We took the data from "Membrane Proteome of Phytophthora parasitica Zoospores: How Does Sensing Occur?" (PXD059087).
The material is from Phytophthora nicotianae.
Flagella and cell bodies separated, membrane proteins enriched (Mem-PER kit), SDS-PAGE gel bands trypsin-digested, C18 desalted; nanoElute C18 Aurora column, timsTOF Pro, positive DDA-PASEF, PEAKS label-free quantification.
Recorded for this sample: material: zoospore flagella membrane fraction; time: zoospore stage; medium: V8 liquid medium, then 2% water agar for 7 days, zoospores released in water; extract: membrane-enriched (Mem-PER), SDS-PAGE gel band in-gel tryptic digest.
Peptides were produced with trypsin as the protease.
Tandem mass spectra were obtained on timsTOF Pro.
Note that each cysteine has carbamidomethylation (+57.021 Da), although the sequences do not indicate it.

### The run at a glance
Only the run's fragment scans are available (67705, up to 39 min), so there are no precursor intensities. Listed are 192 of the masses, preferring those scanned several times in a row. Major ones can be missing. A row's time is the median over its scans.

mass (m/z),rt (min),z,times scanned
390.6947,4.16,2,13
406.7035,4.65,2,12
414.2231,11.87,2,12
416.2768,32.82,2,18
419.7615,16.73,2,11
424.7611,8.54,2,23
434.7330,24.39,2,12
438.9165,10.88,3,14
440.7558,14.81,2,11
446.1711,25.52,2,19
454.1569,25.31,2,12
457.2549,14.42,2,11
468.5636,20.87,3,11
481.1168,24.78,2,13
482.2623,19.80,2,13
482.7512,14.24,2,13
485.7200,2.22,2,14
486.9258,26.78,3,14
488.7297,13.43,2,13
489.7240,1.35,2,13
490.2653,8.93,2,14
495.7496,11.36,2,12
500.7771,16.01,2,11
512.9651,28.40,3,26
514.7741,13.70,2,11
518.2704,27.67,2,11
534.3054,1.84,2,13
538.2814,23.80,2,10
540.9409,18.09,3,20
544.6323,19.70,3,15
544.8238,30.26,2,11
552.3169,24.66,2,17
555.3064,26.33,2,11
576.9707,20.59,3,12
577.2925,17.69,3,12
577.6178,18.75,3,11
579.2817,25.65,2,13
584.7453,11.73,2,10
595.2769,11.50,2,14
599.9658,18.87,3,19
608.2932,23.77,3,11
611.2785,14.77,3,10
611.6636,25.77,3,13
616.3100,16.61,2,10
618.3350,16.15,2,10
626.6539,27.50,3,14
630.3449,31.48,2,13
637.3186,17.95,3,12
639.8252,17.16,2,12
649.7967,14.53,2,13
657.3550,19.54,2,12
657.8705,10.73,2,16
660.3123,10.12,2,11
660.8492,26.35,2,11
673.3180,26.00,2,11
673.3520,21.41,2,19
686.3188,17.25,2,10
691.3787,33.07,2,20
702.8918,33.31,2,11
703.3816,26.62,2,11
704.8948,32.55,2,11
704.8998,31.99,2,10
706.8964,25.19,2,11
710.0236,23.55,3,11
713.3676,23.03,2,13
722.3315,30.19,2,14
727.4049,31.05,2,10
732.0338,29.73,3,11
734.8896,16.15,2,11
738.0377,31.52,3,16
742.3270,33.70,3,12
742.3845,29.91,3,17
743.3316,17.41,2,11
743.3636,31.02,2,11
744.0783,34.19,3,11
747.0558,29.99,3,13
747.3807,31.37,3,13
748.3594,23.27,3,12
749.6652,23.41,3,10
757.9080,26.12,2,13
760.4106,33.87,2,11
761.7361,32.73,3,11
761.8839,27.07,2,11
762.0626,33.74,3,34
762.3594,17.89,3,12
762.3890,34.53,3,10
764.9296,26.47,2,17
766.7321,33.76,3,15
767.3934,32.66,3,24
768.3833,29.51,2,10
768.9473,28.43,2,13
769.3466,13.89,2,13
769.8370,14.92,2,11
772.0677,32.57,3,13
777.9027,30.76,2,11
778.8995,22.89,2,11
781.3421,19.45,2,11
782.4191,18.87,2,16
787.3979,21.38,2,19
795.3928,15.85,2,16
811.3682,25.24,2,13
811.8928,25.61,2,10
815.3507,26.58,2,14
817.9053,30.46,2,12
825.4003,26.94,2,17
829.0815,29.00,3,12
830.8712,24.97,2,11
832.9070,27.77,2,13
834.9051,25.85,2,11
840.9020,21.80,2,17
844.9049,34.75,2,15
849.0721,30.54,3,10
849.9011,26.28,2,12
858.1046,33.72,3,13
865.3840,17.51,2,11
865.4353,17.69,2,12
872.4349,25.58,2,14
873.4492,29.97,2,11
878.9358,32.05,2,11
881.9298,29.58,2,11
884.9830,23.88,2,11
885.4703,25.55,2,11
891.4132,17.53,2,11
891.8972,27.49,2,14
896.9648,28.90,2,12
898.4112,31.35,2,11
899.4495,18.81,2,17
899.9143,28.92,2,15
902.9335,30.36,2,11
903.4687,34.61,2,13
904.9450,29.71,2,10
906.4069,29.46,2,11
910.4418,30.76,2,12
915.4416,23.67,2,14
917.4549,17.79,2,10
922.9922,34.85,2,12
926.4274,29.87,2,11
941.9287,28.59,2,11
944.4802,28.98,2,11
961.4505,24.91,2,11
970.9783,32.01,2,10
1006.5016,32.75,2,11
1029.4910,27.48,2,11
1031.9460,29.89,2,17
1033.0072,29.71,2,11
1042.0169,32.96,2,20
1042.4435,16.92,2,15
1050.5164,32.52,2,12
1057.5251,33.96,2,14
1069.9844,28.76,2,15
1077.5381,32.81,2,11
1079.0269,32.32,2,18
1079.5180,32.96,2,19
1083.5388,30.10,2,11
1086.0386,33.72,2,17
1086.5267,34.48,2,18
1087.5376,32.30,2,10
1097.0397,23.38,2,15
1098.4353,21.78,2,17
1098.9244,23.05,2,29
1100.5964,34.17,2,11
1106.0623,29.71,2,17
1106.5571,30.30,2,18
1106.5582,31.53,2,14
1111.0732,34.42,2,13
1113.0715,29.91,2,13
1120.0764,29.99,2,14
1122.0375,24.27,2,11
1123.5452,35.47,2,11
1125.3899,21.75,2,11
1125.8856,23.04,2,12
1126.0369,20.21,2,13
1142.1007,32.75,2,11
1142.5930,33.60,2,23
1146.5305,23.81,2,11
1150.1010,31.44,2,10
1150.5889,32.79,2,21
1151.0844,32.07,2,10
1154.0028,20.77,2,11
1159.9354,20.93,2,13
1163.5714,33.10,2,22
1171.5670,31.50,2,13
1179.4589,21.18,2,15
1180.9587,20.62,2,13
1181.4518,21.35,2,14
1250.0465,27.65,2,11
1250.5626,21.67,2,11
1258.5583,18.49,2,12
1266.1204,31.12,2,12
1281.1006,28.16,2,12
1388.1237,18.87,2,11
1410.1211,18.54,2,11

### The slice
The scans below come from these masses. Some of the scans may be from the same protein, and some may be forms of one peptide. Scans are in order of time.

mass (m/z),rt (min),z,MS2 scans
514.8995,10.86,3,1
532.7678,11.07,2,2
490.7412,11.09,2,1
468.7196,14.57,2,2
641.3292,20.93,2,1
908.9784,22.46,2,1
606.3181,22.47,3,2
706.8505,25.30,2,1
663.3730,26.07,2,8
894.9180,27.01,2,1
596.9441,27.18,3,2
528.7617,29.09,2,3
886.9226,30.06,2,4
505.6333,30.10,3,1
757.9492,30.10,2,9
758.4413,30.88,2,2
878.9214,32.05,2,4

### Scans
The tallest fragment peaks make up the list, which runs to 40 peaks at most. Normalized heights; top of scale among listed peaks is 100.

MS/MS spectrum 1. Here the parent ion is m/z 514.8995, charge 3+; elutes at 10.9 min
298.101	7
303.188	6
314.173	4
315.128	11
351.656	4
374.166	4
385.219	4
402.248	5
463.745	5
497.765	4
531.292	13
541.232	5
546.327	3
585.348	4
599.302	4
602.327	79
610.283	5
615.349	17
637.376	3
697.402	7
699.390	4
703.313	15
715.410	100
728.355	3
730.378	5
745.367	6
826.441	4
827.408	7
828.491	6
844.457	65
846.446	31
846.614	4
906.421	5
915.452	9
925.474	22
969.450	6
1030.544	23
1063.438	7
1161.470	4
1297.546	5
First choice: HWRPDMEETDAR (confidence 90%)
From: Proteasome subunit beta (AM587_10010161, W2MSG2)
Peak assignments: 351.656 y6-H2O++, 541.232 b8++, 610.283 y10++, 703.313 y11++, 1063.438 y9, 1297.546 b10

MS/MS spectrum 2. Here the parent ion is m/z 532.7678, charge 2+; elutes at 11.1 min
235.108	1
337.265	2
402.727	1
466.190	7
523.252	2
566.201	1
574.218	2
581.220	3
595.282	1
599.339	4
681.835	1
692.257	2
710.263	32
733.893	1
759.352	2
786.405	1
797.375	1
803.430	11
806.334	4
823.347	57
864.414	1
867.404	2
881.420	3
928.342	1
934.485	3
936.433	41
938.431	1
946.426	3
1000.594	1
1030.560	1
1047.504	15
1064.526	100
First choice: KLLEDCMR (confidence 99%)
From: Proteasome subunit beta (AM587_10010161, W2MSG2)
Peak assignments: 337.265 b3-H2O, 466.190 y3, 581.220 y4, 599.339 b5, 692.257 y5-H2O, 710.263 y5, 823.347 y6, 936.433 y7, 1064.526 p

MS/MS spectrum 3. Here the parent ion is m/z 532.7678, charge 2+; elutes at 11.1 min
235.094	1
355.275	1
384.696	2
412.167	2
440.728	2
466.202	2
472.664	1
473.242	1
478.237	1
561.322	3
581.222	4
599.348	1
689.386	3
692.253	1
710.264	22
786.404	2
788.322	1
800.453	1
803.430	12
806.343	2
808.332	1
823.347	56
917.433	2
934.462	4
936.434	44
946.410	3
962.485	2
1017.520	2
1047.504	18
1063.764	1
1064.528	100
Same precursor as scan 2 and at about the same time. Shared peaks include that scan's b5, y3, y4, y5, y6 and y7.
First choice: KLLEDCMR (confidence 99%)
From: Proteasome subunit beta (AM587_10010161, W2MSG2)
Peak assignments: 355.275 b3, 466.202 y3, 581.222 y4, 599.348 b5, 692.253 y5-H2O, 710.264 y5, 823.347 y6, 936.434 y7, 1064.528 p

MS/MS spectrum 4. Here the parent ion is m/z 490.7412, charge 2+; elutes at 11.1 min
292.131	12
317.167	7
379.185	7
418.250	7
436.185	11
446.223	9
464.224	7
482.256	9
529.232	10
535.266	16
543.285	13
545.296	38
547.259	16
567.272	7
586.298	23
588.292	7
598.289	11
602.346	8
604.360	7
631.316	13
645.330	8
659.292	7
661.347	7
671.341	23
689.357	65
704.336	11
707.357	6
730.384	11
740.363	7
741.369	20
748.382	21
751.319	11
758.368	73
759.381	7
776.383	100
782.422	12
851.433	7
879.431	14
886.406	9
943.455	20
First choice: TKSEVGSSW (confidence 99%)
From: Proteasome subunit beta (AM587_10010161, W2MSG2)
Peak assignments: 292.131 y2, 436.185 y4, 446.223 b4, 545.296 b5, 671.341 b7-H2O, 689.357 b7, 751.319 y7, 758.368 b8-H2O, 776.383 b8, 879.431 y8

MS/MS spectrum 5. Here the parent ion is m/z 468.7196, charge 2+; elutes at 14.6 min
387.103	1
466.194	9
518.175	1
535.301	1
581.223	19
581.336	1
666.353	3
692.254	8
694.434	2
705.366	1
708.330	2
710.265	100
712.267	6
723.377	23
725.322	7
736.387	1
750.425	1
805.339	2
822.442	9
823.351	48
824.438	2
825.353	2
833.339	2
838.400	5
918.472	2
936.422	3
Against scan 2, this peptide measures about 128.10 Da lighter. Shared peaks include that scan's y3, y4, y5 and y6.
First choice: LLEDCMR (confidence 99%)
From: Proteasome subunit beta (AM587_10010161, W2MSG2)
Peak assignments: 466.194 y3, 581.223 y4, 692.254 y5-H2O, 710.265 y5, 805.339 y6-H2O, 823.351 y6, 936.422 p

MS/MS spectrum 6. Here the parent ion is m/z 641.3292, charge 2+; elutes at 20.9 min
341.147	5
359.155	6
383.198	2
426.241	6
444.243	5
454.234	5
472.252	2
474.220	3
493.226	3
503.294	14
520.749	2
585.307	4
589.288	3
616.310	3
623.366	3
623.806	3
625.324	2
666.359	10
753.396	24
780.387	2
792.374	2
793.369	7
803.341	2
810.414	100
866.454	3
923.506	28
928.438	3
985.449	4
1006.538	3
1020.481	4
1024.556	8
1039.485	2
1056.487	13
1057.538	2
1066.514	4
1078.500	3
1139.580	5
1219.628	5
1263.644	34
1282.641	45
First choice: AADTLGSYGSLAR (confidence 99%)
From: Proteasome subunit beta (AM587_10010161, W2MSG2)
Peak assignments: 341.147 b4-H2O, 359.155 b4, 454.234 b5-H2O, 472.252 b5, 503.294 y5, 616.310 b7, 666.359 y6, 753.396 y7, 793.369 y8-NH3, 810.414 y8, 923.506 y9, 1006.538 y10-H2O, 1024.556 y10, 1139.580 y11

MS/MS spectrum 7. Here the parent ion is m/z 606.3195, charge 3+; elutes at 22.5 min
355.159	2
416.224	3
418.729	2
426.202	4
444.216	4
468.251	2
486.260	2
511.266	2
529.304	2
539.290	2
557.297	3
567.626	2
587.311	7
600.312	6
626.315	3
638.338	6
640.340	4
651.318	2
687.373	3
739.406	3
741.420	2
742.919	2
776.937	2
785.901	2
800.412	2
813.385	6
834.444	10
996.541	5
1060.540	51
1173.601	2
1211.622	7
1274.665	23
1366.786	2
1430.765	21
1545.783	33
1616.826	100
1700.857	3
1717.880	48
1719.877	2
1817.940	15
First choice: VTADGVTIPEPVKM[+15.9949]DTK (confidence 99%)
From: Proteasome subunit beta (AM587_10010161, W2MSG2)
Peak assignments: 426.202 b5-H2O, 444.216 b5, 587.311 y10++, 600.312 p-H2O+++, 626.315 b7-H2O, 687.373 y12++, 739.406 b8-H2O, 800.412 y15-NH3++, 834.444 y7, 996.541 y9-CH4SO, 1060.540 y9, 1173.601 y10, 1274.665 y11, 1430.765 y13, 1545.783 y14, 1616.826 y15, 1700.857 y16-NH3, 1717.880 y16

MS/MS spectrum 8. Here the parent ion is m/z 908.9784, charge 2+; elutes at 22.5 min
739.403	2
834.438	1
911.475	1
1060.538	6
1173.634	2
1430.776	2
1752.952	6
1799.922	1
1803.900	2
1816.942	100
The same neutral mass as scan 7, in a different charge state and at about the same time. Shared peaks include scan 7's y7, y9 and y13.
First choice: VTADGVTIPEPVKM[+15.9949]DTK (confidence 90%)
From: Proteasome subunit beta (AM587_10010161, W2MSG2)
Peak assignments: 739.403 b8-H2O, 834.438 y7, 1060.538 y9, 1173.634 y10, 1430.776 y13, 1816.942 p

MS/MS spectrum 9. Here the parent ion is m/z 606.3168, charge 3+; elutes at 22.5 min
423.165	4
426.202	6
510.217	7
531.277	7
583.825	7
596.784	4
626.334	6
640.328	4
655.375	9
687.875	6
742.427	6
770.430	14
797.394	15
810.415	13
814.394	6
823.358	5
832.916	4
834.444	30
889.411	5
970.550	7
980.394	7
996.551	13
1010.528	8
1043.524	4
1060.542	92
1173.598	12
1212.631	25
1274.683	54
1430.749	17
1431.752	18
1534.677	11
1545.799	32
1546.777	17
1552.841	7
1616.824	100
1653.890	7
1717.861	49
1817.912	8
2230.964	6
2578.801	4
The same precursor as scan 7 and at about the same time. The peaks in common include that scan's y7, y9, y10, y11, y13, y14, y15 and y16.
First choice: VTADGVTIPEPVKM[+15.9949]DTK (confidence 99%)
From: Proteasome subunit beta (AM587_10010161, W2MSG2)
Peak assignments: 426.202 b5-H2O, 510.217 y4, 834.444 y7, 1043.524 y9-NH3, 1060.542 y9, 1173.598 y10, 1274.683 y11, 1430.749 y13, 1431.752 y13 M+1, 1545.799 y14, 1616.824 y15, 1717.861 y16

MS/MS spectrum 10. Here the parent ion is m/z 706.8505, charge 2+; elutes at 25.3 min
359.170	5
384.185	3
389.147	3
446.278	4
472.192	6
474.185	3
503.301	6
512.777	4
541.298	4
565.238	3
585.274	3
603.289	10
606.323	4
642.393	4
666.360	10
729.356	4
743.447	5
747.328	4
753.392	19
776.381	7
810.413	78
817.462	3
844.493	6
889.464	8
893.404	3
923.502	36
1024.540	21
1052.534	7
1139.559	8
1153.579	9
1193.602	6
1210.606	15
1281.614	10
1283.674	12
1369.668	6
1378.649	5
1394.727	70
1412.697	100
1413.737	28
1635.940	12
Compared with scan 6, the neutral mass is about 131.04 Da heavier. Recurring here: scan 6's y5, y6, y7, y8, y9, y10 and y11. Shifted by that mass: scan 6's b5 to 603.289 (b6 here).
First choice: MAADTLGSYGSLAR (confidence 99%)
From: Proteasome subunit beta (AM587_10010161, W2MSG2)
Peak assignments: 389.147 b4, 446.278 y4, 472.192 b5-H2O, 503.301 y5, 512.777 y10++, 585.274 b6-H2O, 603.289 b6, 666.360 y6, 747.328 b8, 753.392 y7, 810.413 y8, 923.502 y9, 1024.540 y10, 1139.559 y11, 1193.602 y12-NH3, 1210.606 y12, 1412.697 p

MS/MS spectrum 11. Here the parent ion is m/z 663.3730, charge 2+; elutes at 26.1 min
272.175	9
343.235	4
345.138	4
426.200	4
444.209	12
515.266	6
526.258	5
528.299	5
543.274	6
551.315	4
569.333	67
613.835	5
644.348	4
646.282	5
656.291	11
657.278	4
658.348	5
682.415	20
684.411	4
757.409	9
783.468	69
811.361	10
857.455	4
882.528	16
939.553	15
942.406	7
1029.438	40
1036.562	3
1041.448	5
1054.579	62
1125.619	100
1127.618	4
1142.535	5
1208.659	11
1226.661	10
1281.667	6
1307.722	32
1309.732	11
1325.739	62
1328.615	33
Against scan 9, the neutral mass is about 491.20 Da lighter. Moved by the same mass: scan 9's y9 to 569.333 (y5 here), y10 to 682.415 (y6 here), y11 to 783.468 (y7 here), y13 to 939.553 (y9 here), y14 to 1054.579 (y10 here).
First choice: VTADGVTIPEPVK (confidence 99%)
From: Proteasome subunit beta (AM587_10010161, W2MSG2)
Peak assignments: 343.235 y3, 345.138 internal TADG, 426.200 b5-H2O, 444.209 b5, 543.274 b6, 551.315 y5-H2O, 569.333 y5, 613.835 y12++, 682.415 y6, 757.409 b8, 783.468 y7, 882.528 y8, 939.553 y9, 1036.562 y10-H2O, 1054.579 y10, 1125.619 y11, 1208.659 y12-H2O, 1226.661 y12, 1325.739 p

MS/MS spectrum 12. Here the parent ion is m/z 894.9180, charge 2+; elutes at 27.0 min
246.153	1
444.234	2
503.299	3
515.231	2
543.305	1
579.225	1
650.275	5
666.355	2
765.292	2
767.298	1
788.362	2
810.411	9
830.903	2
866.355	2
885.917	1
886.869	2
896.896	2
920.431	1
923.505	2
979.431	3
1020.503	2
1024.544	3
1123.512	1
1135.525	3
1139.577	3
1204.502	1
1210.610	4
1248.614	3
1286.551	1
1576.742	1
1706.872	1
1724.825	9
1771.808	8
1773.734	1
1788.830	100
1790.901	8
Against scan 10, this peptide measures about 376.13 Da heavier. Recurring here: scan 10's y5, y6, y8, y9, y10, y11 and y12. Shifted by that mass: that scan's b4 to 765.292 (b8 here), b6 to 979.431 (b10 here).
First choice: GGVM[+15.9949]M[+15.9949]AADTLGSYGSLAR (confidence 99%)
From: Proteasome subunit beta (AM587_10010161, W2MSG2)
Peak assignments: 246.153 y2, 503.299 y5, 515.231 b6-CH4SO, 579.225 b6, 650.275 b7, 666.355 y6, 765.292 b8, 788.362 y15++, 810.411 y8, 866.355 b9, 885.917 p-H2O++, 923.505 y9, 979.431 b10, 1024.544 y10, 1139.577 y11, 1210.610 y12, 1286.551 b13, 1788.830 p

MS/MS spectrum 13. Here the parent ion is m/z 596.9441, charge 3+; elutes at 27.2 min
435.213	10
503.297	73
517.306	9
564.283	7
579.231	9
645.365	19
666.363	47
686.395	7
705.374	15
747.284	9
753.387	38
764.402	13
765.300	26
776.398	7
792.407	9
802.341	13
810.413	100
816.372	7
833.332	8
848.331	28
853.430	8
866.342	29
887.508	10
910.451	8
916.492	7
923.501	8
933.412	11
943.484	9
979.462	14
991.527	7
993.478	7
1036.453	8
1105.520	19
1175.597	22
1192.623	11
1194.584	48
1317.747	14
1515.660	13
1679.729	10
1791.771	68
Same neutral mass as scan 12, at another charge and at about the same time. Recurring here: scan 12's b6, b8, b9, y5, y6, y8 and y9.
First choice: GGVM[+15.9949]M[+15.9949]AADTLGSYGSLAR (confidence 90%)
From: Proteasome subunit beta (AM587_10010161, W2MSG2)
Peak assignments: 503.297 y5, 579.231 b6, 666.363 y6, 747.284 b8-H2O, 753.387 y7, 765.300 b8, 792.407 y8-H2O, 802.341 b9-CH4SO, 810.413 y8, 848.331 b9-H2O, 866.342 b9, 923.501 y9, 1036.453 b11

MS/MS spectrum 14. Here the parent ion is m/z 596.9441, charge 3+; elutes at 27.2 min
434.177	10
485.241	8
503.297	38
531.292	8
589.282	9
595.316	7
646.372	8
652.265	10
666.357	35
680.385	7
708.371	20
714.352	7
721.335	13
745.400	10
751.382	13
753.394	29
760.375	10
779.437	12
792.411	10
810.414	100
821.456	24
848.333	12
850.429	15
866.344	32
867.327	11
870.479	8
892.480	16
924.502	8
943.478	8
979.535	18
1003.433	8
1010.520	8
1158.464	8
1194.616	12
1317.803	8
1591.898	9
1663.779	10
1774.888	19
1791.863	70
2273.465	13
The same precursor as scan 13 and at about the same time. Shared peaks include scan 13's b9, y5, y6, y7 and y8.
First choice: GGVM[+15.9949]M[+15.9949]AADTLGSYGSLAR (confidence 90%)
From: Proteasome subunit beta (AM587_10010161, W2MSG2)
Peak assignments: 503.297 y5, 666.357 y6, 753.394 y7, 792.411 y8-H2O, 810.414 y8, 848.333 b9-H2O, 866.344 b9

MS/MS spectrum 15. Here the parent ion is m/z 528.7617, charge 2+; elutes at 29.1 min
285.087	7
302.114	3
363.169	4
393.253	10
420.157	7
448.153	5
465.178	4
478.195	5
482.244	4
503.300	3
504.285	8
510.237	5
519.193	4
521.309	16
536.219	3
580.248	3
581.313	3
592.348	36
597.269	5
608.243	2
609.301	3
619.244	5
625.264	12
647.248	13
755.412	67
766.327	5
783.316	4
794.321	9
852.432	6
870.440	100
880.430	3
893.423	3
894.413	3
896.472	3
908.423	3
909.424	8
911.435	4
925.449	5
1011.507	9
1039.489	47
First choice: WDYAQFVK (confidence 99%)
From: Proteasome subunit beta (AM587_10010161, W2MSG2)
Peak assignments: 302.114 b2, 363.169 internal YAQ, 393.253 y3, 465.178 b3, 478.195 internal DYAQ, 503.300 y4-H2O, 504.285 y4-NH3, 510.237 internal YAQF, 521.309 y4, 536.219 b4, 592.348 y5, 647.248 b5-NH3, 755.412 y6, 794.321 b6-NH3, 852.432 y7-H2O, 870.440 y7

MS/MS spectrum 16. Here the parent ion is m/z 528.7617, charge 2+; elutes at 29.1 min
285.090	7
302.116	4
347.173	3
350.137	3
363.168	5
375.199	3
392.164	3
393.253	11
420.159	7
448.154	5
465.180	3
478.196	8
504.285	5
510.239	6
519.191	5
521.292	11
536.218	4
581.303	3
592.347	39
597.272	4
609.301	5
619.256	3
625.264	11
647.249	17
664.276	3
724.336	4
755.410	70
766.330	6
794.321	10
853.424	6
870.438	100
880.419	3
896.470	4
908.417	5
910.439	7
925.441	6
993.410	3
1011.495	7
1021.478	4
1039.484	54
Same precursor as scan 15 and at about the same time. Recurring here: that scan's b2, b3, b4, y3, y5, y6 and y7.
First choice: WDYAQFVK (confidence 99%)
From: Proteasome subunit beta (AM587_10010161, W2MSG2)
Peak assignments: 302.116 b2, 347.173 internal AQF, 350.137 internal DYA, 363.168 internal YAQ, 393.253 y3, 465.180 b3, 478.196 internal DYAQ, 504.285 y4-NH3, 510.239 internal YAQF, 536.218 b4, 592.347 y5, 647.249 b5-NH3, 664.276 b5, 755.410 y6, 794.321 b6-NH3, 853.424 y7-NH3, 870.438 y7

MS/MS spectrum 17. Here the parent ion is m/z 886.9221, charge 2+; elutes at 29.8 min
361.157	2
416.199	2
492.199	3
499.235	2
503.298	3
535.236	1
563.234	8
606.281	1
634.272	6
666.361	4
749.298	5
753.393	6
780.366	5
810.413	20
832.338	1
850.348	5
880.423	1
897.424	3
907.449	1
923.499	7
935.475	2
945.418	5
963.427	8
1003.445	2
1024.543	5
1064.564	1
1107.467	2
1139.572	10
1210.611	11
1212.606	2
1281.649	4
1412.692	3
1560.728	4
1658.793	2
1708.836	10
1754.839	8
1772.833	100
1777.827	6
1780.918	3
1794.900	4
Relative to scan 13, this peptide measures about 15.98 Da lighter. Recurring here: scan 13's y5, y6, y7, y8 and y9. Moved by the same mass: scan 13's b9 to 850.348.
First choice: GGVM[+15.9949]MAADTLGSYGSLAR (confidence 98%)
From: Proteasome subunit beta (AM587_10010161, W2MSG2)
Peak assignments: 361.157 b4, 492.199 b5, 499.235 b6-CH4SO, 503.298 y5, 535.236 a6, 563.234 b6, 606.281 a7, 634.272 b7, 666.361 y6, 749.298 b8, 753.393 y7, 780.366 y15++, 810.413 y8, 832.338 b9-H2O, 850.348 b9, 923.499 y9, 945.418 b10-H2O, 963.427 b10, 1024.543 y10, 1139.572 y11, 1210.611 y12, 1281.649 y13, 1412.692 y14, 1658.793 y16, 1772.833 p

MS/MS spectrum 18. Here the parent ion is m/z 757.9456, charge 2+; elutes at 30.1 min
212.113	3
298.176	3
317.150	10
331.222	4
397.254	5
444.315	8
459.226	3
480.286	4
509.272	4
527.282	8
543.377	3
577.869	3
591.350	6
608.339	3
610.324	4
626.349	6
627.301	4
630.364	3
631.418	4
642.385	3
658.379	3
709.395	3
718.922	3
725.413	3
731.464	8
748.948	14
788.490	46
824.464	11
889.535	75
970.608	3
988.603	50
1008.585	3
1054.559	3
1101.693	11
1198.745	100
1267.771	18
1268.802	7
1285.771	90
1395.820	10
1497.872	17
First choice: TQSPIVTGTSVIALK (confidence 99%)
From: Proteasome subunit beta (AM587_10010161, W2MSG2)
Peak assignments: 298.176 internal SPI, 317.150 b3, 444.315 y4, 509.272 b5-H2O, 527.282 b5, 543.377 y5, 591.350 y12-NH3++, 608.339 b6-H2O, 626.349 b6, 709.395 b7-H2O, 731.464 y7, 748.948 p-H2O++, 788.490 y8, 889.535 y9, 970.608 y10-H2O, 988.603 y10, 1054.559 b11-NH3, 1101.693 y11, 1198.745 y12, 1267.771 y13-H2O, 1285.771 y13, 1395.820 y14-H2O

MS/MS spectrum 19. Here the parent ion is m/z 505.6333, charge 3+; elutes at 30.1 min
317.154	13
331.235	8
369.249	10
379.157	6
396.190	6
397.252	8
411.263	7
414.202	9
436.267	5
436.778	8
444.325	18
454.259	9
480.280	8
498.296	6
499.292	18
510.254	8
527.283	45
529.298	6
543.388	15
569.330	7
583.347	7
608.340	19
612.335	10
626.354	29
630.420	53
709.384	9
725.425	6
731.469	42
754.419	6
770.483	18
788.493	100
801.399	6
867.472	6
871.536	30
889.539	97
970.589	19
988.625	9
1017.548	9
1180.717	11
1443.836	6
The same neutral mass as scan 18, in a different charge state and at about the same time. Recurring here: scan 18's b5, b6, y4, y5, y7, y8 and y9.
First choice: TQSPIVTGTSVIALK (confidence 99%)
From: Proteasome subunit beta (AM587_10010161, W2MSG2)
Peak assignments: 331.235 y3, 396.190 b4-H2O, 411.263 internal PIVT, 414.202 b4, 436.267 y9-H2O++, 444.325 y4, 499.292 a5, 510.254 b5-NH3, 527.283 b5, 543.388 y5, 569.330 internal PIVTGT, 608.340 b6-H2O, 626.354 b6, 630.420 y6, 709.384 b7-H2O, 731.469 y7, 770.483 y8-H2O, 788.493 y8, 871.536 y9-H2O, 889.539 y9, 970.589 y10-H2O

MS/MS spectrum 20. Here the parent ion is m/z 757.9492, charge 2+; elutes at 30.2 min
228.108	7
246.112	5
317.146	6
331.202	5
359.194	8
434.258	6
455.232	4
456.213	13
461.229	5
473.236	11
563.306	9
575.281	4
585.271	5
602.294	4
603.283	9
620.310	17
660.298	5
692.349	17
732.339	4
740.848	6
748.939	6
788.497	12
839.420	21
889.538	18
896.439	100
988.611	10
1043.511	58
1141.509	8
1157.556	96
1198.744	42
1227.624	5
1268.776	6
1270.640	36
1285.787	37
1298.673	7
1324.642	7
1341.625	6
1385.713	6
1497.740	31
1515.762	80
The same precursor as scan 18 and at about the same time. The peaks in common include scan 18's b3, y8, y9, y10, y12 and y13.
First choice: TQSPIVTGTSVIALK (confidence 90%)
From: Proteasome subunit beta (AM587_10010161, W2MSG2)
Peak assignments: 317.146 b3, 748.939 p-H2O++, 788.497 y8, 889.538 y9, 988.611 y10, 1198.744 y12, 1268.776 y13-NH3, 1285.787 y13
Likely interfering peptide: SSAINFGFEESSIK (2+, m/z 758.37): 246.112 b3, 359.194 b4, 473.236 b5, 563.306 y5, 620.310 b6, 692.349 y6, 839.420 y7, 896.439 y8, 1043.511 y9, 1157.556 y10, 1270.640 y11

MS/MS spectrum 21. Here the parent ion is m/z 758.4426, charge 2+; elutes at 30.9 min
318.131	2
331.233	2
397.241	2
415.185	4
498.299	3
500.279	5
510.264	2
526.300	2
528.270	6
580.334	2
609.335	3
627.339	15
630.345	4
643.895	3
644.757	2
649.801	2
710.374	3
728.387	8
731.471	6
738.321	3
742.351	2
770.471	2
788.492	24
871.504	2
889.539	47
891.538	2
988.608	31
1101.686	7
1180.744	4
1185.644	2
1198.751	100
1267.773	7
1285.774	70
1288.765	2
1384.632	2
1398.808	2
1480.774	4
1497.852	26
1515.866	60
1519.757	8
Compared with scan 20, the neutral mass is about 0.99 Da heavier. Shared peaks include that scan's y8, y9, y10, y12 and y13. Shifted by that mass: scan 20's b3 to 318.131.
First choice: TQ[+0.9840]SPIVTGTSVIALK (confidence 90%)
From: Proteasome subunit beta (AM587_10010161, W2MSG2)
Peak assignments: 318.131 b3, 331.233 y3, 415.185 b4, 510.264 b5-H2O, 528.270 b5, 627.339 b6, 710.374 b7-H2O, 728.387 b7, 731.471 y7, 788.492 y8, 889.539 y9, 988.608 y10, 1101.686 y11, 1180.744 y12-H2O, 1185.644 b12, 1198.751 y12, 1267.773 y13-H2O, 1285.774 y13, 1515.866 p

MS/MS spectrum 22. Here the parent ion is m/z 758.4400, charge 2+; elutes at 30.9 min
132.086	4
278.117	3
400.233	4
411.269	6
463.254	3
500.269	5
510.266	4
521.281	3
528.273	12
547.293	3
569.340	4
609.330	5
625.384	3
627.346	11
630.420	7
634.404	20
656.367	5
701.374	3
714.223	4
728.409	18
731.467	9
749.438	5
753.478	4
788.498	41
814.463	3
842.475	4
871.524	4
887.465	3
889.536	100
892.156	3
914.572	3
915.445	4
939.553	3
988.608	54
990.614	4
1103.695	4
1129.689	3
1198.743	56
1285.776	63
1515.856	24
The same precursor as scan 21 and at about the same time. Recurring here: that scan's b5, y7, y8, y9, y10, y12 and y13.
First choice: TQ[+0.9840]SPIVTGTSVIALK (confidence 98%)
From: Proteasome subunit beta (AM587_10010161, W2MSG2)
Peak assignments: 500.269 a5, 528.273 b5, 609.330 b6-H2O, 630.420 y6, 731.467 y7, 749.438 p-H2O++, 788.498 y8, 871.524 y9-H2O, 889.536 y9, 988.608 y10, 1198.743 y12, 1285.776 y13

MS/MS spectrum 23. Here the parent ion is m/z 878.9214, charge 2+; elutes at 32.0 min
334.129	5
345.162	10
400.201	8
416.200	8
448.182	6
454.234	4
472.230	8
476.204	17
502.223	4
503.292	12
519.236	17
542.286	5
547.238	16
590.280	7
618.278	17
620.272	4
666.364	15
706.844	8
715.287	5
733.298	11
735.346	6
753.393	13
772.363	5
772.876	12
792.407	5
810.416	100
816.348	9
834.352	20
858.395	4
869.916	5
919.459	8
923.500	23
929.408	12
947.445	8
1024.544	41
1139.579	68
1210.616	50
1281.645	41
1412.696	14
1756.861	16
Relative to scan 17, the neutral mass is about 16.00 Da lighter. Recurring here: that scan's y7, y8, y9, y10, y11, y12, y13 and y14. Moved by the same mass: scan 17's b4 to 345.162, b5 to 476.204, b6 to 547.238, b7 to 618.278, b8 to 733.298.
First choice: GGVMMAADTLGSYGSLAR (confidence 99%)
From: Proteasome subunit beta (AM587_10010161, W2MSG2)
Peak assignments: 334.129 internal MMA, 345.162 b4, 476.204 b5, 503.292 y5, 547.238 b6, 590.280 a7, 618.278 b7, 666.364 y6, 706.844 y14++, 715.287 b8-H2O, 733.298 b8, 753.393 y7, 772.363 y15++, 792.407 y8-H2O, 810.416 y8, 816.348 b9-H2O, 834.352 b9, 869.916 p-H2O++, 923.500 y9, 929.408 b10-H2O, 947.445 b10, 1024.544 y10, 1139.579 y11, 1210.616 y12, 1281.645 y13, 1412.696 y14

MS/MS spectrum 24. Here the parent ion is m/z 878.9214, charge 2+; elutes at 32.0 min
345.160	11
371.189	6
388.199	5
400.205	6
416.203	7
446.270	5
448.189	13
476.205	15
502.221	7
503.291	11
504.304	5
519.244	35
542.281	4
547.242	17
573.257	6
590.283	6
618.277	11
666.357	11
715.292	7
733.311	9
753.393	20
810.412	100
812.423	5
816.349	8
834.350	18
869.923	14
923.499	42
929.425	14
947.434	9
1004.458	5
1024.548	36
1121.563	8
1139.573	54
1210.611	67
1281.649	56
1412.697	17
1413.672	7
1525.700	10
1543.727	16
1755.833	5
The same precursor as scan 23 and at about the same time. The peaks in common include scan 23's y7, y8, y9, y10, y11, y12, y13 and y14.
First choice: GGVMMAADTLGSYGSLAR (confidence 99%)
From: Proteasome subunit beta (AM587_10010161, W2MSG2)
Peak assignments: 345.160 b4, 446.270 y4, 476.205 b5, 503.291 y5, 519.244 a6, 547.242 b6, 590.283 a7, 618.277 b7, 666.357 y6, 715.292 b8-H2O, 733.311 b8, 753.393 y7, 810.412 y8, 816.349 b9-H2O, 834.350 b9, 869.923 p-H2O++, 923.499 y9, 929.425 b10-H2O, 947.434 b10, 1004.458 b11, 1024.548 y10, 1121.563 y11-H2O, 1139.573 y11, 1210.611 y12, 1281.649 y13, 1412.697 y14, 1525.700 y15-H2O, 1543.727 y15

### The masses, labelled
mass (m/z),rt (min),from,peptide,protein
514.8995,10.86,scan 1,HWRPDMEETDAR,Proteasome subunit beta (W2MSG2)
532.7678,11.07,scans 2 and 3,KLLEDCMR,Proteasome subunit beta (W2MSG2)
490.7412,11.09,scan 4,TKSEVGSSW,Proteasome subunit beta (W2MSG2)
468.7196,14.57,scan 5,LLEDCMR,Proteasome subunit beta (W2MSG2)
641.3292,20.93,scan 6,AADTLGSYGSLAR,Proteasome subunit beta (W2MSG2)
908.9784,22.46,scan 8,VTADGVTIPEPVKM[+15.9949]DTK,Proteasome subunit beta (W2MSG2)
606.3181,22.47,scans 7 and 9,VTADGVTIPEPVKM[+15.9949]DTK,Proteasome subunit beta (W2MSG2)
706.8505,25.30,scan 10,MAADTLGSYGSLAR,Proteasome subunit beta (W2MSG2)
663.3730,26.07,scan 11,VTADGVTIPEPVK,Proteasome subunit beta (W2MSG2)
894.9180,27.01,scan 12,GGVM[+15.9949]M[+15.9949]AADTLGSYGSLAR,Proteasome subunit beta (W2MSG2)
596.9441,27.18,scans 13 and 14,GGVM[+15.9949]M[+15.9949]AADTLGSYGSLAR,Proteasome subunit beta (W2MSG2)
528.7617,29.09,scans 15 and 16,WDYAQFVK,Proteasome subunit beta (W2MSG2)
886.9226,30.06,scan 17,GGVM[+15.9949]MAADTLGSYGSLAR,Proteasome subunit beta (W2MSG2)
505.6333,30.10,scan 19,TQSPIVTGTSVIALK,Proteasome subunit beta (W2MSG2)
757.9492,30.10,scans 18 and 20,TQSPIVTGTSVIALK,Proteasome subunit beta (W2MSG2)
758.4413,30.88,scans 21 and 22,TQ[+0.9840]SPIVTGTSVIALK,Proteasome subunit beta (W2MSG2)
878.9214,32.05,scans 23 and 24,GGVMMAADTLGSYGSLAR,Proteasome subunit beta (W2MSG2)

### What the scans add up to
- Scans 1, 2, 3, 4, 5, 6, 7, 8, 9, 10, 11, 12, 13, 14, 15, 16, 17, 18, 19, 20, 21, 22, 23 and 24: 11 peptides of Proteasome subunit beta (AM587_10010161, W2MSG2). These scans cover residues 7-21, 24-41, 161-180 and 198-231 of its 231 residues.